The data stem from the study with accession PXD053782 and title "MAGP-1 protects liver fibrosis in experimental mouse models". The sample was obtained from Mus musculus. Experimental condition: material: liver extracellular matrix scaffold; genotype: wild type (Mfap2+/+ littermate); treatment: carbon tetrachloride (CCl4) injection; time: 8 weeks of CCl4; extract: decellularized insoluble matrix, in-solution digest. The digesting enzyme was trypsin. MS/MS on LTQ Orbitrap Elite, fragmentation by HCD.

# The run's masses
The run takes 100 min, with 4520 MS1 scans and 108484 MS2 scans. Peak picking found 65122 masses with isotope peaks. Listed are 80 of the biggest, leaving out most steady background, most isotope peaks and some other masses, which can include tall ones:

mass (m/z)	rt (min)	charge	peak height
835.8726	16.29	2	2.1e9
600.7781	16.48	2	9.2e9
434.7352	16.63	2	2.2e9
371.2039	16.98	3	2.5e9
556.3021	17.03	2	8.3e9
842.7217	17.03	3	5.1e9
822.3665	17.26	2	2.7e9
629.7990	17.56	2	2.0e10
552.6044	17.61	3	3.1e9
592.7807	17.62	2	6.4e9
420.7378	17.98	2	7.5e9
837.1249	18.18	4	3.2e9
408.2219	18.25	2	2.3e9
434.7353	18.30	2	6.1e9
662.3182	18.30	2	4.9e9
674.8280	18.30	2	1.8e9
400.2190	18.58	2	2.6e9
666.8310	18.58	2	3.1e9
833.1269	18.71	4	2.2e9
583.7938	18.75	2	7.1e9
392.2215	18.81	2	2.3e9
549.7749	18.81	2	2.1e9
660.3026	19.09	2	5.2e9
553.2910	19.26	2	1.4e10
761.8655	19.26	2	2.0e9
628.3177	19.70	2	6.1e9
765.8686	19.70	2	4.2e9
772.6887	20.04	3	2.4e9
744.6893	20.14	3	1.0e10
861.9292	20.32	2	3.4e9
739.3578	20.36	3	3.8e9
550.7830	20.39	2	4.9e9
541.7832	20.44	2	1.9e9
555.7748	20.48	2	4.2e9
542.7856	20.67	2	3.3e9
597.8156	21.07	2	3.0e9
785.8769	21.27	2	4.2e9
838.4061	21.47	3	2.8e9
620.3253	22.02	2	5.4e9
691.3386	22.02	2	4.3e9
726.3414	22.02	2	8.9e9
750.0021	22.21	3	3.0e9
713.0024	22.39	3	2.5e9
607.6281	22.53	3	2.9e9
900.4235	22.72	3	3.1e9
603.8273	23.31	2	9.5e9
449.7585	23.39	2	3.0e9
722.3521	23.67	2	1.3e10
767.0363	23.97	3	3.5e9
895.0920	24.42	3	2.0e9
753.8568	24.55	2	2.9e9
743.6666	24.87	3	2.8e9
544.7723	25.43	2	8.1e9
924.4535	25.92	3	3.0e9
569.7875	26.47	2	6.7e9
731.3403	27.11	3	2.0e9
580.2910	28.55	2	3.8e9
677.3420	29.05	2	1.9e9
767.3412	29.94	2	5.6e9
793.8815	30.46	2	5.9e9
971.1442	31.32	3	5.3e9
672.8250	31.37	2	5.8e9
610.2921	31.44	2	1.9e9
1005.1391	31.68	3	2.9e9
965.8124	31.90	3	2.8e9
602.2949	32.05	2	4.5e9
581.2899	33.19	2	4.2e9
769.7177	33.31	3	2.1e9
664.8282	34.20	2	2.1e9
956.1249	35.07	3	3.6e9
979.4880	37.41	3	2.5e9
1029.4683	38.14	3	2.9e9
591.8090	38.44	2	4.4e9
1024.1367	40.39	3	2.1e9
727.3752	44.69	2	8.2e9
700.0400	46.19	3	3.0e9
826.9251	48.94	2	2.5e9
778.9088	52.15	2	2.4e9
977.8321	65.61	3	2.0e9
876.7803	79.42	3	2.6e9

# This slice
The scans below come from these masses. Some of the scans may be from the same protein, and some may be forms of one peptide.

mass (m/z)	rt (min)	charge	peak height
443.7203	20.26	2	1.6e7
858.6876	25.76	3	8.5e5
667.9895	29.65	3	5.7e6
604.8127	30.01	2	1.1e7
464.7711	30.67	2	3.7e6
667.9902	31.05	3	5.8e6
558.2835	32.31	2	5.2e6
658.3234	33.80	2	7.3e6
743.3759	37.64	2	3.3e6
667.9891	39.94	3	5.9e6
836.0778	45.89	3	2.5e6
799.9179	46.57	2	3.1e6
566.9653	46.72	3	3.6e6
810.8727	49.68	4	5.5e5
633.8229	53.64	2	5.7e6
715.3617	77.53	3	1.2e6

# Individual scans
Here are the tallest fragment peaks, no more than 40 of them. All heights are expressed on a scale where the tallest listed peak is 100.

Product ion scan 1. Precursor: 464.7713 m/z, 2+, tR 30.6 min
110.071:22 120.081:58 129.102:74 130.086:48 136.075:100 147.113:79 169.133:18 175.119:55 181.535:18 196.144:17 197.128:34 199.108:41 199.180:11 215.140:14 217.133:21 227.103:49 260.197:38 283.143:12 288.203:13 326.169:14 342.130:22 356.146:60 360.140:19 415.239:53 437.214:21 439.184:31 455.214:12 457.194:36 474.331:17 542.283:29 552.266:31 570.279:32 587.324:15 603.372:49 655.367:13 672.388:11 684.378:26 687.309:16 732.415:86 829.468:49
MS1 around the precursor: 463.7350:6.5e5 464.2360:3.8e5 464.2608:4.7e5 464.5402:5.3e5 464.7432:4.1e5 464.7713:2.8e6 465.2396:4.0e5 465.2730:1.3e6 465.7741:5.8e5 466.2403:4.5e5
Peak identities: 147.113 (y1 +K), 260.197 (y2 +L), 474.331 (y4 +TL), 603.372 (y5 +E), 732.415 (y6 +Q(deam)), 829.468 (y7 +P), 415.239 (y7^2+), 197.128 (b2 +VP), 326.169 (b3 +Q(deam)), 455.214 (b4 +E), 129.102 (y1-H2O), 130.086 (y1-NH3), 169.133 (a2), 342.130 (int(Q(deam)ET-H2O)), 356.146 (int(PQ(deam)E)), 360.140 (int(Q(deam)ET)), 457.194 (int(PQ(deam)ET)), 570.279 (int(PQ(deam)ETL))
Best candidate: VPQ(deam)ETLLK
Certainty: secure, 99%
Source protein: Selenide, water dikinase 2 (Sephs2, P97364)

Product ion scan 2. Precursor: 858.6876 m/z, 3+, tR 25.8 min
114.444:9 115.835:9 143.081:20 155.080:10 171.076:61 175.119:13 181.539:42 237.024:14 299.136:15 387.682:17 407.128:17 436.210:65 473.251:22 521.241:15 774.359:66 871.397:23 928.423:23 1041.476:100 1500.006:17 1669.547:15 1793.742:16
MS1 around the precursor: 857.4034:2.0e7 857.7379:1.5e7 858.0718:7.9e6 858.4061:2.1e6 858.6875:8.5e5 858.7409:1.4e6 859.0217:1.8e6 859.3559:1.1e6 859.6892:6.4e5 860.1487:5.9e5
Peak identities: 175.119 (y1 +R), 473.251 (y4 +P(ox)GQ), 774.359 (y7 +P(ox)GM), 387.682 (y7^2+), 871.397 (y8 +P), 436.210 (y8^2+), 928.423 (y9 +G), 1041.476 (y10 +P(ox)), 521.241 (y10^2+), 143.081 (int(P(ox)G-CO)), 155.080 (int(GP)), 171.076 (int(P(ox)G)), 299.136 (int(P(ox)GQ))
Best candidate: GDNSEGEP(ox)GC(cam)SGSP(ox)GLP(ox)GPP(ox)GMP(ox)GQR
Certainty: outside chance, 35%
Source protein: Collagen alpha-1(XVI) chain (Col16a1, Q8BLX7), if the peptide is right

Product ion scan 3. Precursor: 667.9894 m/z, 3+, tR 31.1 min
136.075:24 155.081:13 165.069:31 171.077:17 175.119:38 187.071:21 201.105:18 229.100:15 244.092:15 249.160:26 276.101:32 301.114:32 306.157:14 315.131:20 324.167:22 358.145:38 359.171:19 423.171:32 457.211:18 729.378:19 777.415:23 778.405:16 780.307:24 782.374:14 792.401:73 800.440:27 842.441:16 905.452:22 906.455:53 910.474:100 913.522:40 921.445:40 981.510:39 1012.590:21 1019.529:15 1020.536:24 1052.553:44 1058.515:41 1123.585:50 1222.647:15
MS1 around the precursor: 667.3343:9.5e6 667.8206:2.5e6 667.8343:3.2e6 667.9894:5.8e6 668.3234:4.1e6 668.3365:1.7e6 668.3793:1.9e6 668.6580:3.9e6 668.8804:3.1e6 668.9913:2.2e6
Peak identities: 910.474 (y9), 981.510 (y10 +A), 1052.553 (y11 +A), 1123.585 (y12 +A), 1222.647 (y13 +V), 276.101 (b2 +M(ox)Q), 423.171 (b3 +F), 780.307 (b6 +PME), 359.171 (b3-CH4SO), 358.145 (int(PME)), 457.211 (int(PMEV))
Best candidate: M(ox)QFPMEVAAAP(ox)GRP(ox)GPP(ox)GK
Certainty: outside chance, 35%
Source protein: Collagen alpha-1(XVI) chain (Col16a1, Q8BLX7), if the peptide is right

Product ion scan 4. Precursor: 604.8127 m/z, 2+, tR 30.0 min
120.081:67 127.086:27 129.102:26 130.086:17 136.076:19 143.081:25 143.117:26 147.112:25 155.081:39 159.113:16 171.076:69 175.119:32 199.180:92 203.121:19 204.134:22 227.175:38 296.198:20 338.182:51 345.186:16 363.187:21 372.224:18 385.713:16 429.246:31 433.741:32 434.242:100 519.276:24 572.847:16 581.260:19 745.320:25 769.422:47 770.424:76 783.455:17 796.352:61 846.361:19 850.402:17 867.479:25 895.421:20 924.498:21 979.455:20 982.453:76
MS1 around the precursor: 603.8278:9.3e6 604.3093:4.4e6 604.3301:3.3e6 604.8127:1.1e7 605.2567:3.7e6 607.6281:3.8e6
Peak identities: 147.112 (y1 +K), 363.187 (y3 +SE), 581.260 (y5 +SM), 796.352 (y7 +SQ), 895.421 (y8 +V), 982.453 (y9 +S), 227.175 (b2 +LL), 129.102 (y1-H2O), 130.086 (y1-NH3), 296.198 (b3-H2O), 199.180 (a2)
Best candidate: LLSVSQSMSEK
Certainty: secure, 99%
Source protein: Selenide, water dikinase 2 (Sephs2, P97364)

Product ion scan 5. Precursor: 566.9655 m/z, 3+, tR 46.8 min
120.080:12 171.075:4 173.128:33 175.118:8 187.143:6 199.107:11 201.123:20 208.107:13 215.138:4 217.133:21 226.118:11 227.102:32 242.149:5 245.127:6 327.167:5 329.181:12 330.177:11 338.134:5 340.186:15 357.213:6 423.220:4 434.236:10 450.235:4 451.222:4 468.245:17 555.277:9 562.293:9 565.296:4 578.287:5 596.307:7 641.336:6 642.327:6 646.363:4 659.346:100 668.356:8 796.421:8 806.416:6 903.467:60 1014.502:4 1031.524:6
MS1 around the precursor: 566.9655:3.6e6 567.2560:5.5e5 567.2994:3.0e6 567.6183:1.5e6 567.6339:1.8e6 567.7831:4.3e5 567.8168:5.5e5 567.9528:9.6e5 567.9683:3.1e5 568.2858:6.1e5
Peak identities: 175.118 (y1 +R), 434.236 (y4 +TAS), 562.293 (y5 +Q), 659.346 (y6 +P), 330.177 (y6^2+), 806.416 (y7 +F), 903.467 (y8 +P), 1031.524 (y9 +Q), 201.123 (b2 +SL), 329.181 (b3 +Q), 555.277 (b5 +PE), 668.356 (b6 +I), 796.421 (b7 +Q), 245.127 (y2-NH3), 641.336 (y6-H2O), 642.327 (y6-NH3), 1014.502 (y9-NH3), 173.128 (a2), 199.107 (int(PE-CO)), 226.118 (int(QP)), 227.102 (int(PE)), 242.149 (int(LQ)), 327.167 (int(PQT)), 340.186 (int(PEI)), 468.245 (int(LQPE)), 565.296 (int(PEIQP)), 120.080 (Imm-F)
Best candidate: SLQPEIQPFPQTASR
Certainty: secure, 99%
Source protein: Histidine-rich glycoprotein (Hrg, Q9ESB3)

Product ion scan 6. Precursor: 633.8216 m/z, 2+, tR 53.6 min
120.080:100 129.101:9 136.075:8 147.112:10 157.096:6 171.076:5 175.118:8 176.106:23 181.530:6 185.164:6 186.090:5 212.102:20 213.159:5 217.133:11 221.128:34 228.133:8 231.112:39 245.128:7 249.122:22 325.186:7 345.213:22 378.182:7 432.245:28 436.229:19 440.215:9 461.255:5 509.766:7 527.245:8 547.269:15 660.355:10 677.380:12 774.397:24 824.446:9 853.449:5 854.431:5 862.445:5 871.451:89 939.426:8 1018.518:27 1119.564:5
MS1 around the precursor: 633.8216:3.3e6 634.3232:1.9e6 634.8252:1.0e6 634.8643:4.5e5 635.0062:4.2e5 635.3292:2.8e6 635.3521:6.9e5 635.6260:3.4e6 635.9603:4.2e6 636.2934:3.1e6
Peak identities: 147.112 (y1 +K), 345.213 (y3 +PT), 432.245 (y4 +S), 547.269 (y5 +D), 660.355 (y6 +I), 774.397 (y7 +N), 871.451 (y8 +P), 436.229 (y8^2+), 1018.518 (y9 +F), 509.766 (y9^2+), 1119.564 (y10 +T), 249.122 (b2 +FT), 129.101 (y1-H2O), 854.431 (y8-NH3), 231.112 (b2-H2O), 378.182 (b3-H2O), 221.128 (a2), 212.102 (int(PN)), 217.133 (int(FP-CO)), 228.133 (int(NI)), 245.128 (int(FP)), 325.186 (int(PNI)), 440.215 (int(PNID)), 527.245 (int(PNIDS)), 120.080 (Imm-F)
Best candidate: FTFPNIDSPTK
Certainty: secure, 99%
Source protein: Heme oxygenase 1 (Hmox1, P14901)

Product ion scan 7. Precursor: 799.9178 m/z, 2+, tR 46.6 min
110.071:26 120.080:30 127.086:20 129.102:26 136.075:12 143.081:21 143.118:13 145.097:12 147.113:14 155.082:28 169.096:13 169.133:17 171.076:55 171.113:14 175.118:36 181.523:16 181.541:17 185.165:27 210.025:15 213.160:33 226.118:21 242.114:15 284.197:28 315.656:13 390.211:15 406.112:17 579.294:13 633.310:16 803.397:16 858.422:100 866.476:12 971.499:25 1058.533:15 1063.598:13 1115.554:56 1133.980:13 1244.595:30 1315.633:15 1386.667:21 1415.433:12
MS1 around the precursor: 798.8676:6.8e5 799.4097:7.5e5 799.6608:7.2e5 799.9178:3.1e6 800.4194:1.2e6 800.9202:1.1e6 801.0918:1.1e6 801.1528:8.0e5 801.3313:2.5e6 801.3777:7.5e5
Peak identities: 175.118 (y1 +R), 390.211 (y4 +SAG), 633.310 (y6 +GW), 858.422 (y9 +GPA), 971.499 (y10 +L), 1058.533 (y11 +S), 1115.554 (y12 +G), 1244.595 (y13 +E), 1315.633 (y14 +A), 1386.667 (y15 +A), 213.160 (b2 +LV), 284.197 (b3 +A), 185.165 (a2), 127.086 (int(GP-CO)), 143.081 (int(AA)), 143.118 (int(VA-CO)), 155.082 (int(GP)), 169.096 (int(PA)), 171.113 (int(VA)), 226.118 (int(GPA))
Best candidate: LVAAEGSLGPAGWSAGR
Certainty: secure, 99%
Source protein: Selenide, water dikinase 2 (Sephs2, P97364)

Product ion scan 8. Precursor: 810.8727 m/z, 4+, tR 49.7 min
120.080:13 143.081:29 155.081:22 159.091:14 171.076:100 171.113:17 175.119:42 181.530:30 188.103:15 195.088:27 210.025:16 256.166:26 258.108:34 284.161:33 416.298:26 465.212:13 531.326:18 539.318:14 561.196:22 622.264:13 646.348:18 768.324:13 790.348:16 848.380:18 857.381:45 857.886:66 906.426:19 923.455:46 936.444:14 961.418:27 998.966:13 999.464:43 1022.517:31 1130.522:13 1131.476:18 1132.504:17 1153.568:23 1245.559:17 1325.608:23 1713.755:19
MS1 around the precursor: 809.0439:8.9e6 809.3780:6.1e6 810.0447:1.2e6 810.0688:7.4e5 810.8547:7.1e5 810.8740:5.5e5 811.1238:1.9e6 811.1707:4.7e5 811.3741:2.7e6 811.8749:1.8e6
Peak identities: 175.119 (y1 +R), 416.298 (y3 +IK), 531.326 (y4 +D), 646.348 (y5 +D), 923.455 (y7 +NY), 1022.517 (y8 +V), 1153.568 (y9 +M), 1325.608 (y11 +GD), 1713.755 (y15), 857.381 (y15^2+), 998.966 (y18^2+ +P(ox)GL), 195.088 (b2 +GH), 622.264 (b7), 790.348 (b9 +PA), 961.418 (b11 +GN), 1131.476 (b13 +P(ox)G), 906.426 (y7-NH3), 848.380 (y15-H2O^2+), 143.081 (int(P(ox)G-CO)), 155.081 (int(GP)), 171.076 (int(P(ox)G)), 171.113 (int(GL)), 258.108 (int(P(ox)GS)), 284.161 (int(P(ox)GL)), 561.196 (int(P(ox)GSMGD)), 857.886 (y15^2+ isotope)
Best candidate: GHP(ox)GSP(ox)GPAGNP(ox)GLP(ox)GLP(ox)GSMGDMVNYDDIKR
Certainty: outside chance, 35%
Source protein: Collagen alpha-1(XVI) chain (Col16a1, Q8BLX7), if the peptide is right

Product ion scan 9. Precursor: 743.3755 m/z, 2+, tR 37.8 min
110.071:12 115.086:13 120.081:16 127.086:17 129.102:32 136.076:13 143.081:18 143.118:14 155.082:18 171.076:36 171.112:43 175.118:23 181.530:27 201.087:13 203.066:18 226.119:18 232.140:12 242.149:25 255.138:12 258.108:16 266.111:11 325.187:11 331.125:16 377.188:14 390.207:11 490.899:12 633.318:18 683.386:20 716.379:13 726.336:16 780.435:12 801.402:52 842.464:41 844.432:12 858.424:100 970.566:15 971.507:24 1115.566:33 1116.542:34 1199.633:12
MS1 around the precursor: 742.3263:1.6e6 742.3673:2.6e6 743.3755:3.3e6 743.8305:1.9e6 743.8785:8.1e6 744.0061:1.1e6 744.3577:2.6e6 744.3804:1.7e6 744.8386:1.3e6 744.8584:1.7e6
Compared with scan 7, this peptide measures about 113.08 Da lighter. Shared peaks include that scan's y1, y4, y6, y9, y10 and y12. Shifted by that mass: scan 7's b3 to 171.112 (b2 here).
Peak identities: 175.118 (y1 +R), 232.140 (y2 +G), 390.207 (y4 +SA), 633.318 (y6 +GW), 801.402 (y8 +PA), 858.424 (y9 +G), 971.507 (y10 +L), 1115.566 (y12 +GS), 171.112 (b2 +VA), 242.149 (b3 +A), 143.118 (a2), 115.086 (int(AA-CO)), 127.086 (int(GP-CO)), 143.081 (int(AA)), 155.082 (int(GP)), 201.087 (int(AE)), 226.119 (int(GPA)), 258.108 (int(AEG))
Best candidate: VAAEGSLGPAGWSAGR
Certainty: secure, 99%
Source protein: Selenide, water dikinase 2 (Sephs2, P97364)

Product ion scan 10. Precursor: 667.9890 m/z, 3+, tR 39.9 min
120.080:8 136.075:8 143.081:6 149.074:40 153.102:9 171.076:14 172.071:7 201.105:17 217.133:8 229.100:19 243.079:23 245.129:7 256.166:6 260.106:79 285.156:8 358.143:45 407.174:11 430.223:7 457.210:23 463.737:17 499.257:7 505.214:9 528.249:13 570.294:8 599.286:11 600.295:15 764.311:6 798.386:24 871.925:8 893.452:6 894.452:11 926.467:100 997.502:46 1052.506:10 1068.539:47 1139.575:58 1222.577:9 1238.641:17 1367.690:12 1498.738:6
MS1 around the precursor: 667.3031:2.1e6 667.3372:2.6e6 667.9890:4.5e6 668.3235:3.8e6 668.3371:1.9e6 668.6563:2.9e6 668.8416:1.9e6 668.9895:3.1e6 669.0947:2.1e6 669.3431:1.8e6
Peak identities: 430.223 (y4), 600.295 (y6 +P(ox)G), 926.467 (y9 +P(ox)GR), 463.737 (y9^2+), 997.502 (y10 +A), 499.257 (y10^2+), 1068.539 (y11 +A), 1139.575 (y12 +A), 570.294 (y12^2+), 1238.641 (y13 +V), 1367.690 (y14 +E), 1498.738 (y15 +M), 798.386 (y16^2+ +P), 871.925 (y17^2+ +F), 260.106 (b2 +MQ), 407.174 (b3 +F), 764.311 (b6 +PME), 243.079 (b2-NH3), 143.081 (int(AA)), 171.076 (int(P(ox)G)), 201.105 (int(PM-CO)), 217.133 (int(FP-CO)), 229.100 (int(PM)), 245.129 (int(FP)), 358.143 (int(PME)), 457.210 (int(PMEV)), 505.214 (int(FPME)), 528.249 (int(PMEVA)), 599.286 (int(PMEVAA)), 120.080 (Imm-F)
Best candidate: MQFPMEVAAAP(ox)GRP(ox)GP(ox)P(ox)GK
Certainty: favoured, 70%
Source protein: Collagen alpha-1(XVI) chain (Col16a1, Q8BLX7), if the peptide is right

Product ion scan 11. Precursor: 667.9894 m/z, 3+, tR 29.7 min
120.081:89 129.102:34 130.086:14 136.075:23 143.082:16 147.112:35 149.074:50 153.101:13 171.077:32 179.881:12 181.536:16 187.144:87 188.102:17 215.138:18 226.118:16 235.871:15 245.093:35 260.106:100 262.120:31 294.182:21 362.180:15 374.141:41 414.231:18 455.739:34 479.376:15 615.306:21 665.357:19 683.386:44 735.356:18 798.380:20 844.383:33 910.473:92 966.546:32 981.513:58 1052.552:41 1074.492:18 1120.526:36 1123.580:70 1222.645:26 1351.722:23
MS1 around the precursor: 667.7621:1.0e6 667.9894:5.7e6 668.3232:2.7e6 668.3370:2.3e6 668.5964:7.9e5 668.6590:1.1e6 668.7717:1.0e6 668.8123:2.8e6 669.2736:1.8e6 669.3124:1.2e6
Peak identities: 147.112 (y1 +K), 414.231 (y4 +PP(ox)G), 910.473 (y9), 455.739 (y9^2+), 981.513 (y10 +A), 1052.552 (y11 +A), 1123.580 (y12 +A), 1222.645 (y13 +V), 260.106 (b2 +MQ), 129.102 (y1-H2O), 130.086 (y1-NH3), 1074.492 (b10-H2O), 143.082 (int(AA)), 171.077 (int(P(ox)G)), 245.093 (int(PM(ox))), 120.081 (Imm-F)
Best candidate: MQFPM(ox)EVAAAP(ox)GRP(ox)GPP(ox)GK
Certainty: uncertain, 40%
Could also be: MQFP(ox)MEVAAAP(ox)GRP(ox)GPP(ox)GK - outside chance, 25%
The doubt is over which residue is modified.
Source protein: Collagen alpha-1(XVI) chain (Col16a1, Q8BLX7), if the peptide is right

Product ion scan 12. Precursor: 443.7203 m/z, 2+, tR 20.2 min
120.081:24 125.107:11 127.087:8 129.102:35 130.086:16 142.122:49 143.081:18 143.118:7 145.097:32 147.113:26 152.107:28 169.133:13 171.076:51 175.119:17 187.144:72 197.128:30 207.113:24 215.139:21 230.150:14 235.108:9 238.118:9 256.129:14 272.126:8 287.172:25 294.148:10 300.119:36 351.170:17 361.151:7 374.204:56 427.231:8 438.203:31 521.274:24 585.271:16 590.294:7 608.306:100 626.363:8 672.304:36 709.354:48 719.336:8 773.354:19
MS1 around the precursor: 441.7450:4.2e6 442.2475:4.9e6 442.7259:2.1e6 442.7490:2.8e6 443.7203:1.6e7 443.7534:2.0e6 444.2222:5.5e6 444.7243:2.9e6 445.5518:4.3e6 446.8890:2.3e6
Peak identities: 147.113 (y1 +K), 294.148 (y2 +M(ox)), 351.170 (y3 +G), 438.203 (y4 +S), 585.271 (y5 +F), 672.304 (y6 +S), 773.354 (y7 +T), 215.139 (b2 +LT), 129.102 (y1-H2O), 130.086 (y1-NH3), 230.150 (y2-CH4SO), 287.172 (y3-CH4SO), 374.204 (y4-CH4SO), 521.274 (y5-CH4SO), 608.306 (y6-CH4SO), 709.354 (y7-CH4SO), 197.128 (b2-H2O), 187.144 (a2), 120.081 (Imm-F)
Best candidate: LTSFSGM(ox)K
Certainty: secure, 99%
Source protein: Selenide, water dikinase 2 (Sephs2, P97364)

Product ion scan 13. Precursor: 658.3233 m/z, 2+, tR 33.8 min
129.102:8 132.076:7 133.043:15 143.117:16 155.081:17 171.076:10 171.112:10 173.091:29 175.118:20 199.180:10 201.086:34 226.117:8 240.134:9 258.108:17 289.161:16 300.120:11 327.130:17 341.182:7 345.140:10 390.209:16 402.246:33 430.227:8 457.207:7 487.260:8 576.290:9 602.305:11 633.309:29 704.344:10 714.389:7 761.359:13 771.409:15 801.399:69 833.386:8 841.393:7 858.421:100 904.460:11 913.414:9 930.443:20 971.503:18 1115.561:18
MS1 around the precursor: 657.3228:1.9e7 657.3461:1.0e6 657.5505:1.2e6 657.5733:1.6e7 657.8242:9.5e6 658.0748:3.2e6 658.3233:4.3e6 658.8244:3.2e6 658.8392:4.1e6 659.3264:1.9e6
Against scan 9, the neutral mass is about 170.10 Da lighter. Recurring here: scan 9's y1, y4, y6, y8, y9, y10 and y12.
Peak identities: 175.118 (y1 +R), 390.209 (y4 +SAG), 576.290 (y5 +W), 633.309 (y6 +G), 704.344 (y7 +A), 801.399 (y8 +P), 858.421 (y9 +G), 971.503 (y10 +L), 1115.561 (y12 +GS), 201.086 (b2 +AE), 258.108 (b3 +G), 345.140 (b4 +S), 841.393 (y9-NH3), 327.130 (b4-H2O), 173.091 (a2), 143.117 (int(LG-CO)), 155.081 (int(GP)), 171.112 (int(LG)), 226.117 (int(GPA))
Best candidate: AEGSLGPAGWSAGR
Certainty: secure, 99%
Source protein: Selenide, water dikinase 2 (Sephs2, P97364)

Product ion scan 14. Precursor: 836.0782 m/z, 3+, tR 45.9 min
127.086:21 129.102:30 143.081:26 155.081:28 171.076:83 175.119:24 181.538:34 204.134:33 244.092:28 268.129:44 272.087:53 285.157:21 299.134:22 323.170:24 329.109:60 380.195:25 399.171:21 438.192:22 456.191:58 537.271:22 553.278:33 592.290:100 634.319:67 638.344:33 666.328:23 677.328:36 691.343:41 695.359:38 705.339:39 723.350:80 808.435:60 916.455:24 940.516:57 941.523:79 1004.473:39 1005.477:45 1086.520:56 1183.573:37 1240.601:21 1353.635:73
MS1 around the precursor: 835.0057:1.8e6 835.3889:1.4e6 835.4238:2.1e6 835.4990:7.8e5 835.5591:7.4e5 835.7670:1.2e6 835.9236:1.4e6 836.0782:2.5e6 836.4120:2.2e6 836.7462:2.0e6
Peak identities: 204.134 (y2 +GK), 537.271 (y5 +P(ox)GY), 634.319 (y6 +P), 691.343 (y7 +G), 916.455 (y9 +PQ), 1086.520 (y11 +P(ox)G), 1183.573 (y12 +P), 592.290 (y12^2+), 1240.601 (y13 +G), 1353.635 (y14 +P(ox)), 677.328 (y14^2+), 1004.473 (y21^2+), 129.102 (y1-H2O), 268.129 (b3-H2O), 285.157 (int(NGL)), 380.195 (int(PQGP))
Best candidate: GDIGVGIAGENGLP(ox)GPP(ox)GPQGPP(ox)GYGK
Certainty: uncertain, 40%
Source protein: Collagen alpha-1(XVI) chain (Col16a1, Q8BLX7), if the peptide is right

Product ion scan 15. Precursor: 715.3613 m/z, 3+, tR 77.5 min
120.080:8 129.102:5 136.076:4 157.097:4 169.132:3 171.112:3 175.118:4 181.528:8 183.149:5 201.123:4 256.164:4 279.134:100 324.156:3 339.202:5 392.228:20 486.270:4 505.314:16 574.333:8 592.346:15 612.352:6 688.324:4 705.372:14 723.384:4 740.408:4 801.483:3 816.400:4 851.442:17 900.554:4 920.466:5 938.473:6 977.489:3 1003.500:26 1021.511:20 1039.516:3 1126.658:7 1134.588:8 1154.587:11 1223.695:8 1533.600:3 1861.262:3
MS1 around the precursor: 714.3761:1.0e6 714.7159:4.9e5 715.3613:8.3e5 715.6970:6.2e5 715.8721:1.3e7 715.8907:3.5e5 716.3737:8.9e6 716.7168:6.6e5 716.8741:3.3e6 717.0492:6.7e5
Peak identities: 175.118 (y1 +R), 801.483 (y7), 900.554 (y8 +V), 1126.658 (y10 +PE), 1223.695 (y11 +P), 612.352 (y11^2+), 920.466 (y17-NH3^2+), 120.080 (Imm-F)
Best candidate: SAEPASC(cam)AFPPEVLESLALR
Certainty: probable, 90%
Source protein: Protein KTI12 homolog (Kti12, Q9D1R2)

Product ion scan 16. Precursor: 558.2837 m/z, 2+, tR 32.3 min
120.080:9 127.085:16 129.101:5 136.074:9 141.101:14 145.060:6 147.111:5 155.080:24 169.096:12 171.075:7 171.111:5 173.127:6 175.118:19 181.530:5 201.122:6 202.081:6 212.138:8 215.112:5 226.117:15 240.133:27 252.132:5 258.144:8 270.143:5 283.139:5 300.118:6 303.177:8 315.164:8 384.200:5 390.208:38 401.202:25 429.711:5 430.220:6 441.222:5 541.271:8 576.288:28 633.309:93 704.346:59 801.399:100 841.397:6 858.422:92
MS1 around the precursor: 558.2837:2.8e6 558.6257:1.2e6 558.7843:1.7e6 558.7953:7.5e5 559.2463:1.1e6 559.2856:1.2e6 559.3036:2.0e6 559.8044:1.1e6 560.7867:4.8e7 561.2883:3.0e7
Compared with scan 13, the neutral mass is about 200.08 Da lighter. Shared peaks include that scan's y1, y4, y5, y6, y7, y8 and y9. Moved by the same mass: that scan's b4 to 145.060 (b2 here).
Peak identities: 175.118 (y1 +R), 303.177 (y3 +AG), 390.208 (y4 +S), 576.288 (y5 +W), 633.309 (y6 +G), 704.346 (y7 +A), 801.399 (y8 +P), 401.202 (y8^2+), 858.422 (y9 +G), 429.711 (y9^2+), 145.060 (b2 +GS), 258.144 (b3 +L), 315.164 (b4 +G), 215.112 (y2-NH3), 841.397 (y9-NH3), 240.133 (b3-H2O), 127.085 (int(GP-CO)), 141.101 (int(PA-CO)), 155.080 (int(GP)), 169.096 (int(PA)), 171.111 (int(LG)), 173.127 (int(SL-CO)), 201.122 (int(SL)), 226.117 (int(GPA)), 283.139 (int(GPAG))
Best candidate: GSLGPAGWSAGR
Certainty: secure, 99%
Source protein: Selenide, water dikinase 2 (Sephs2, P97364)

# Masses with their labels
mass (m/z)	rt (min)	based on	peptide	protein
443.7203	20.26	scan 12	LTSFSGM(ox)K	Sephs2
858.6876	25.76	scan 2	GDNSEGEP(ox)GC(cam)SGSP(ox)GLP(ox)GPP(ox)GMP(ox)GQR (only a guess)	Col16a1, if the peptide is right
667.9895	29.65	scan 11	MQFPM(ox)EVAAAP(ox)GRP(ox)GPP(ox)GK (only a guess)	Col16a1, if the peptide is right
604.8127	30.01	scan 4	LLSVSQSMSEK	Sephs2
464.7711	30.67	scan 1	VPQ(deam)ETLLK	Sephs2
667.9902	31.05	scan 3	M(ox)QFPMEVAAAP(ox)GRP(ox)GPP(ox)GK (only a guess)	Col16a1, if the peptide is right
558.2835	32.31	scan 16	GSLGPAGWSAGR	Sephs2
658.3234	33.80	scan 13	AEGSLGPAGWSAGR	Sephs2
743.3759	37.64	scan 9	VAAEGSLGPAGWSAGR	Sephs2
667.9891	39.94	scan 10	MQFPMEVAAAP(ox)GRP(ox)GP(ox)P(ox)GK (uncertain)	Col16a1, if the peptide is right
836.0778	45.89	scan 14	GDIGVGIAGENGLP(ox)GPP(ox)GPQGPP(ox)GYGK (only a guess)	Col16a1, if the peptide is right
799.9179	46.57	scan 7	LVAAEGSLGPAGWSAGR	Sephs2
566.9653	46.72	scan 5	SLQPEIQPFPQTASR	Hrg
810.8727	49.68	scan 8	GHP(ox)GSP(ox)GPAGNP(ox)GLP(ox)GLP(ox)GSMGDMVNYDDIKR (only a guess)	Col16a1, if the peptide is right
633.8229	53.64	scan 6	FTFPNIDSPTK	Hmox1
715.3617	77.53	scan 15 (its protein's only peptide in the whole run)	SAEPASC(cam)AFPPEVLESLALR	Kti12 (rests on one peptide)

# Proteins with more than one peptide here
- Scans 1, 4, 7, 9, 12, 13 and 16: 7 peptides of Selenide, water dikinase 2 (Sephs2, P97364). These scans cover residues 17-33, 54-61, 67-74 and 179-189 of its 452 residues.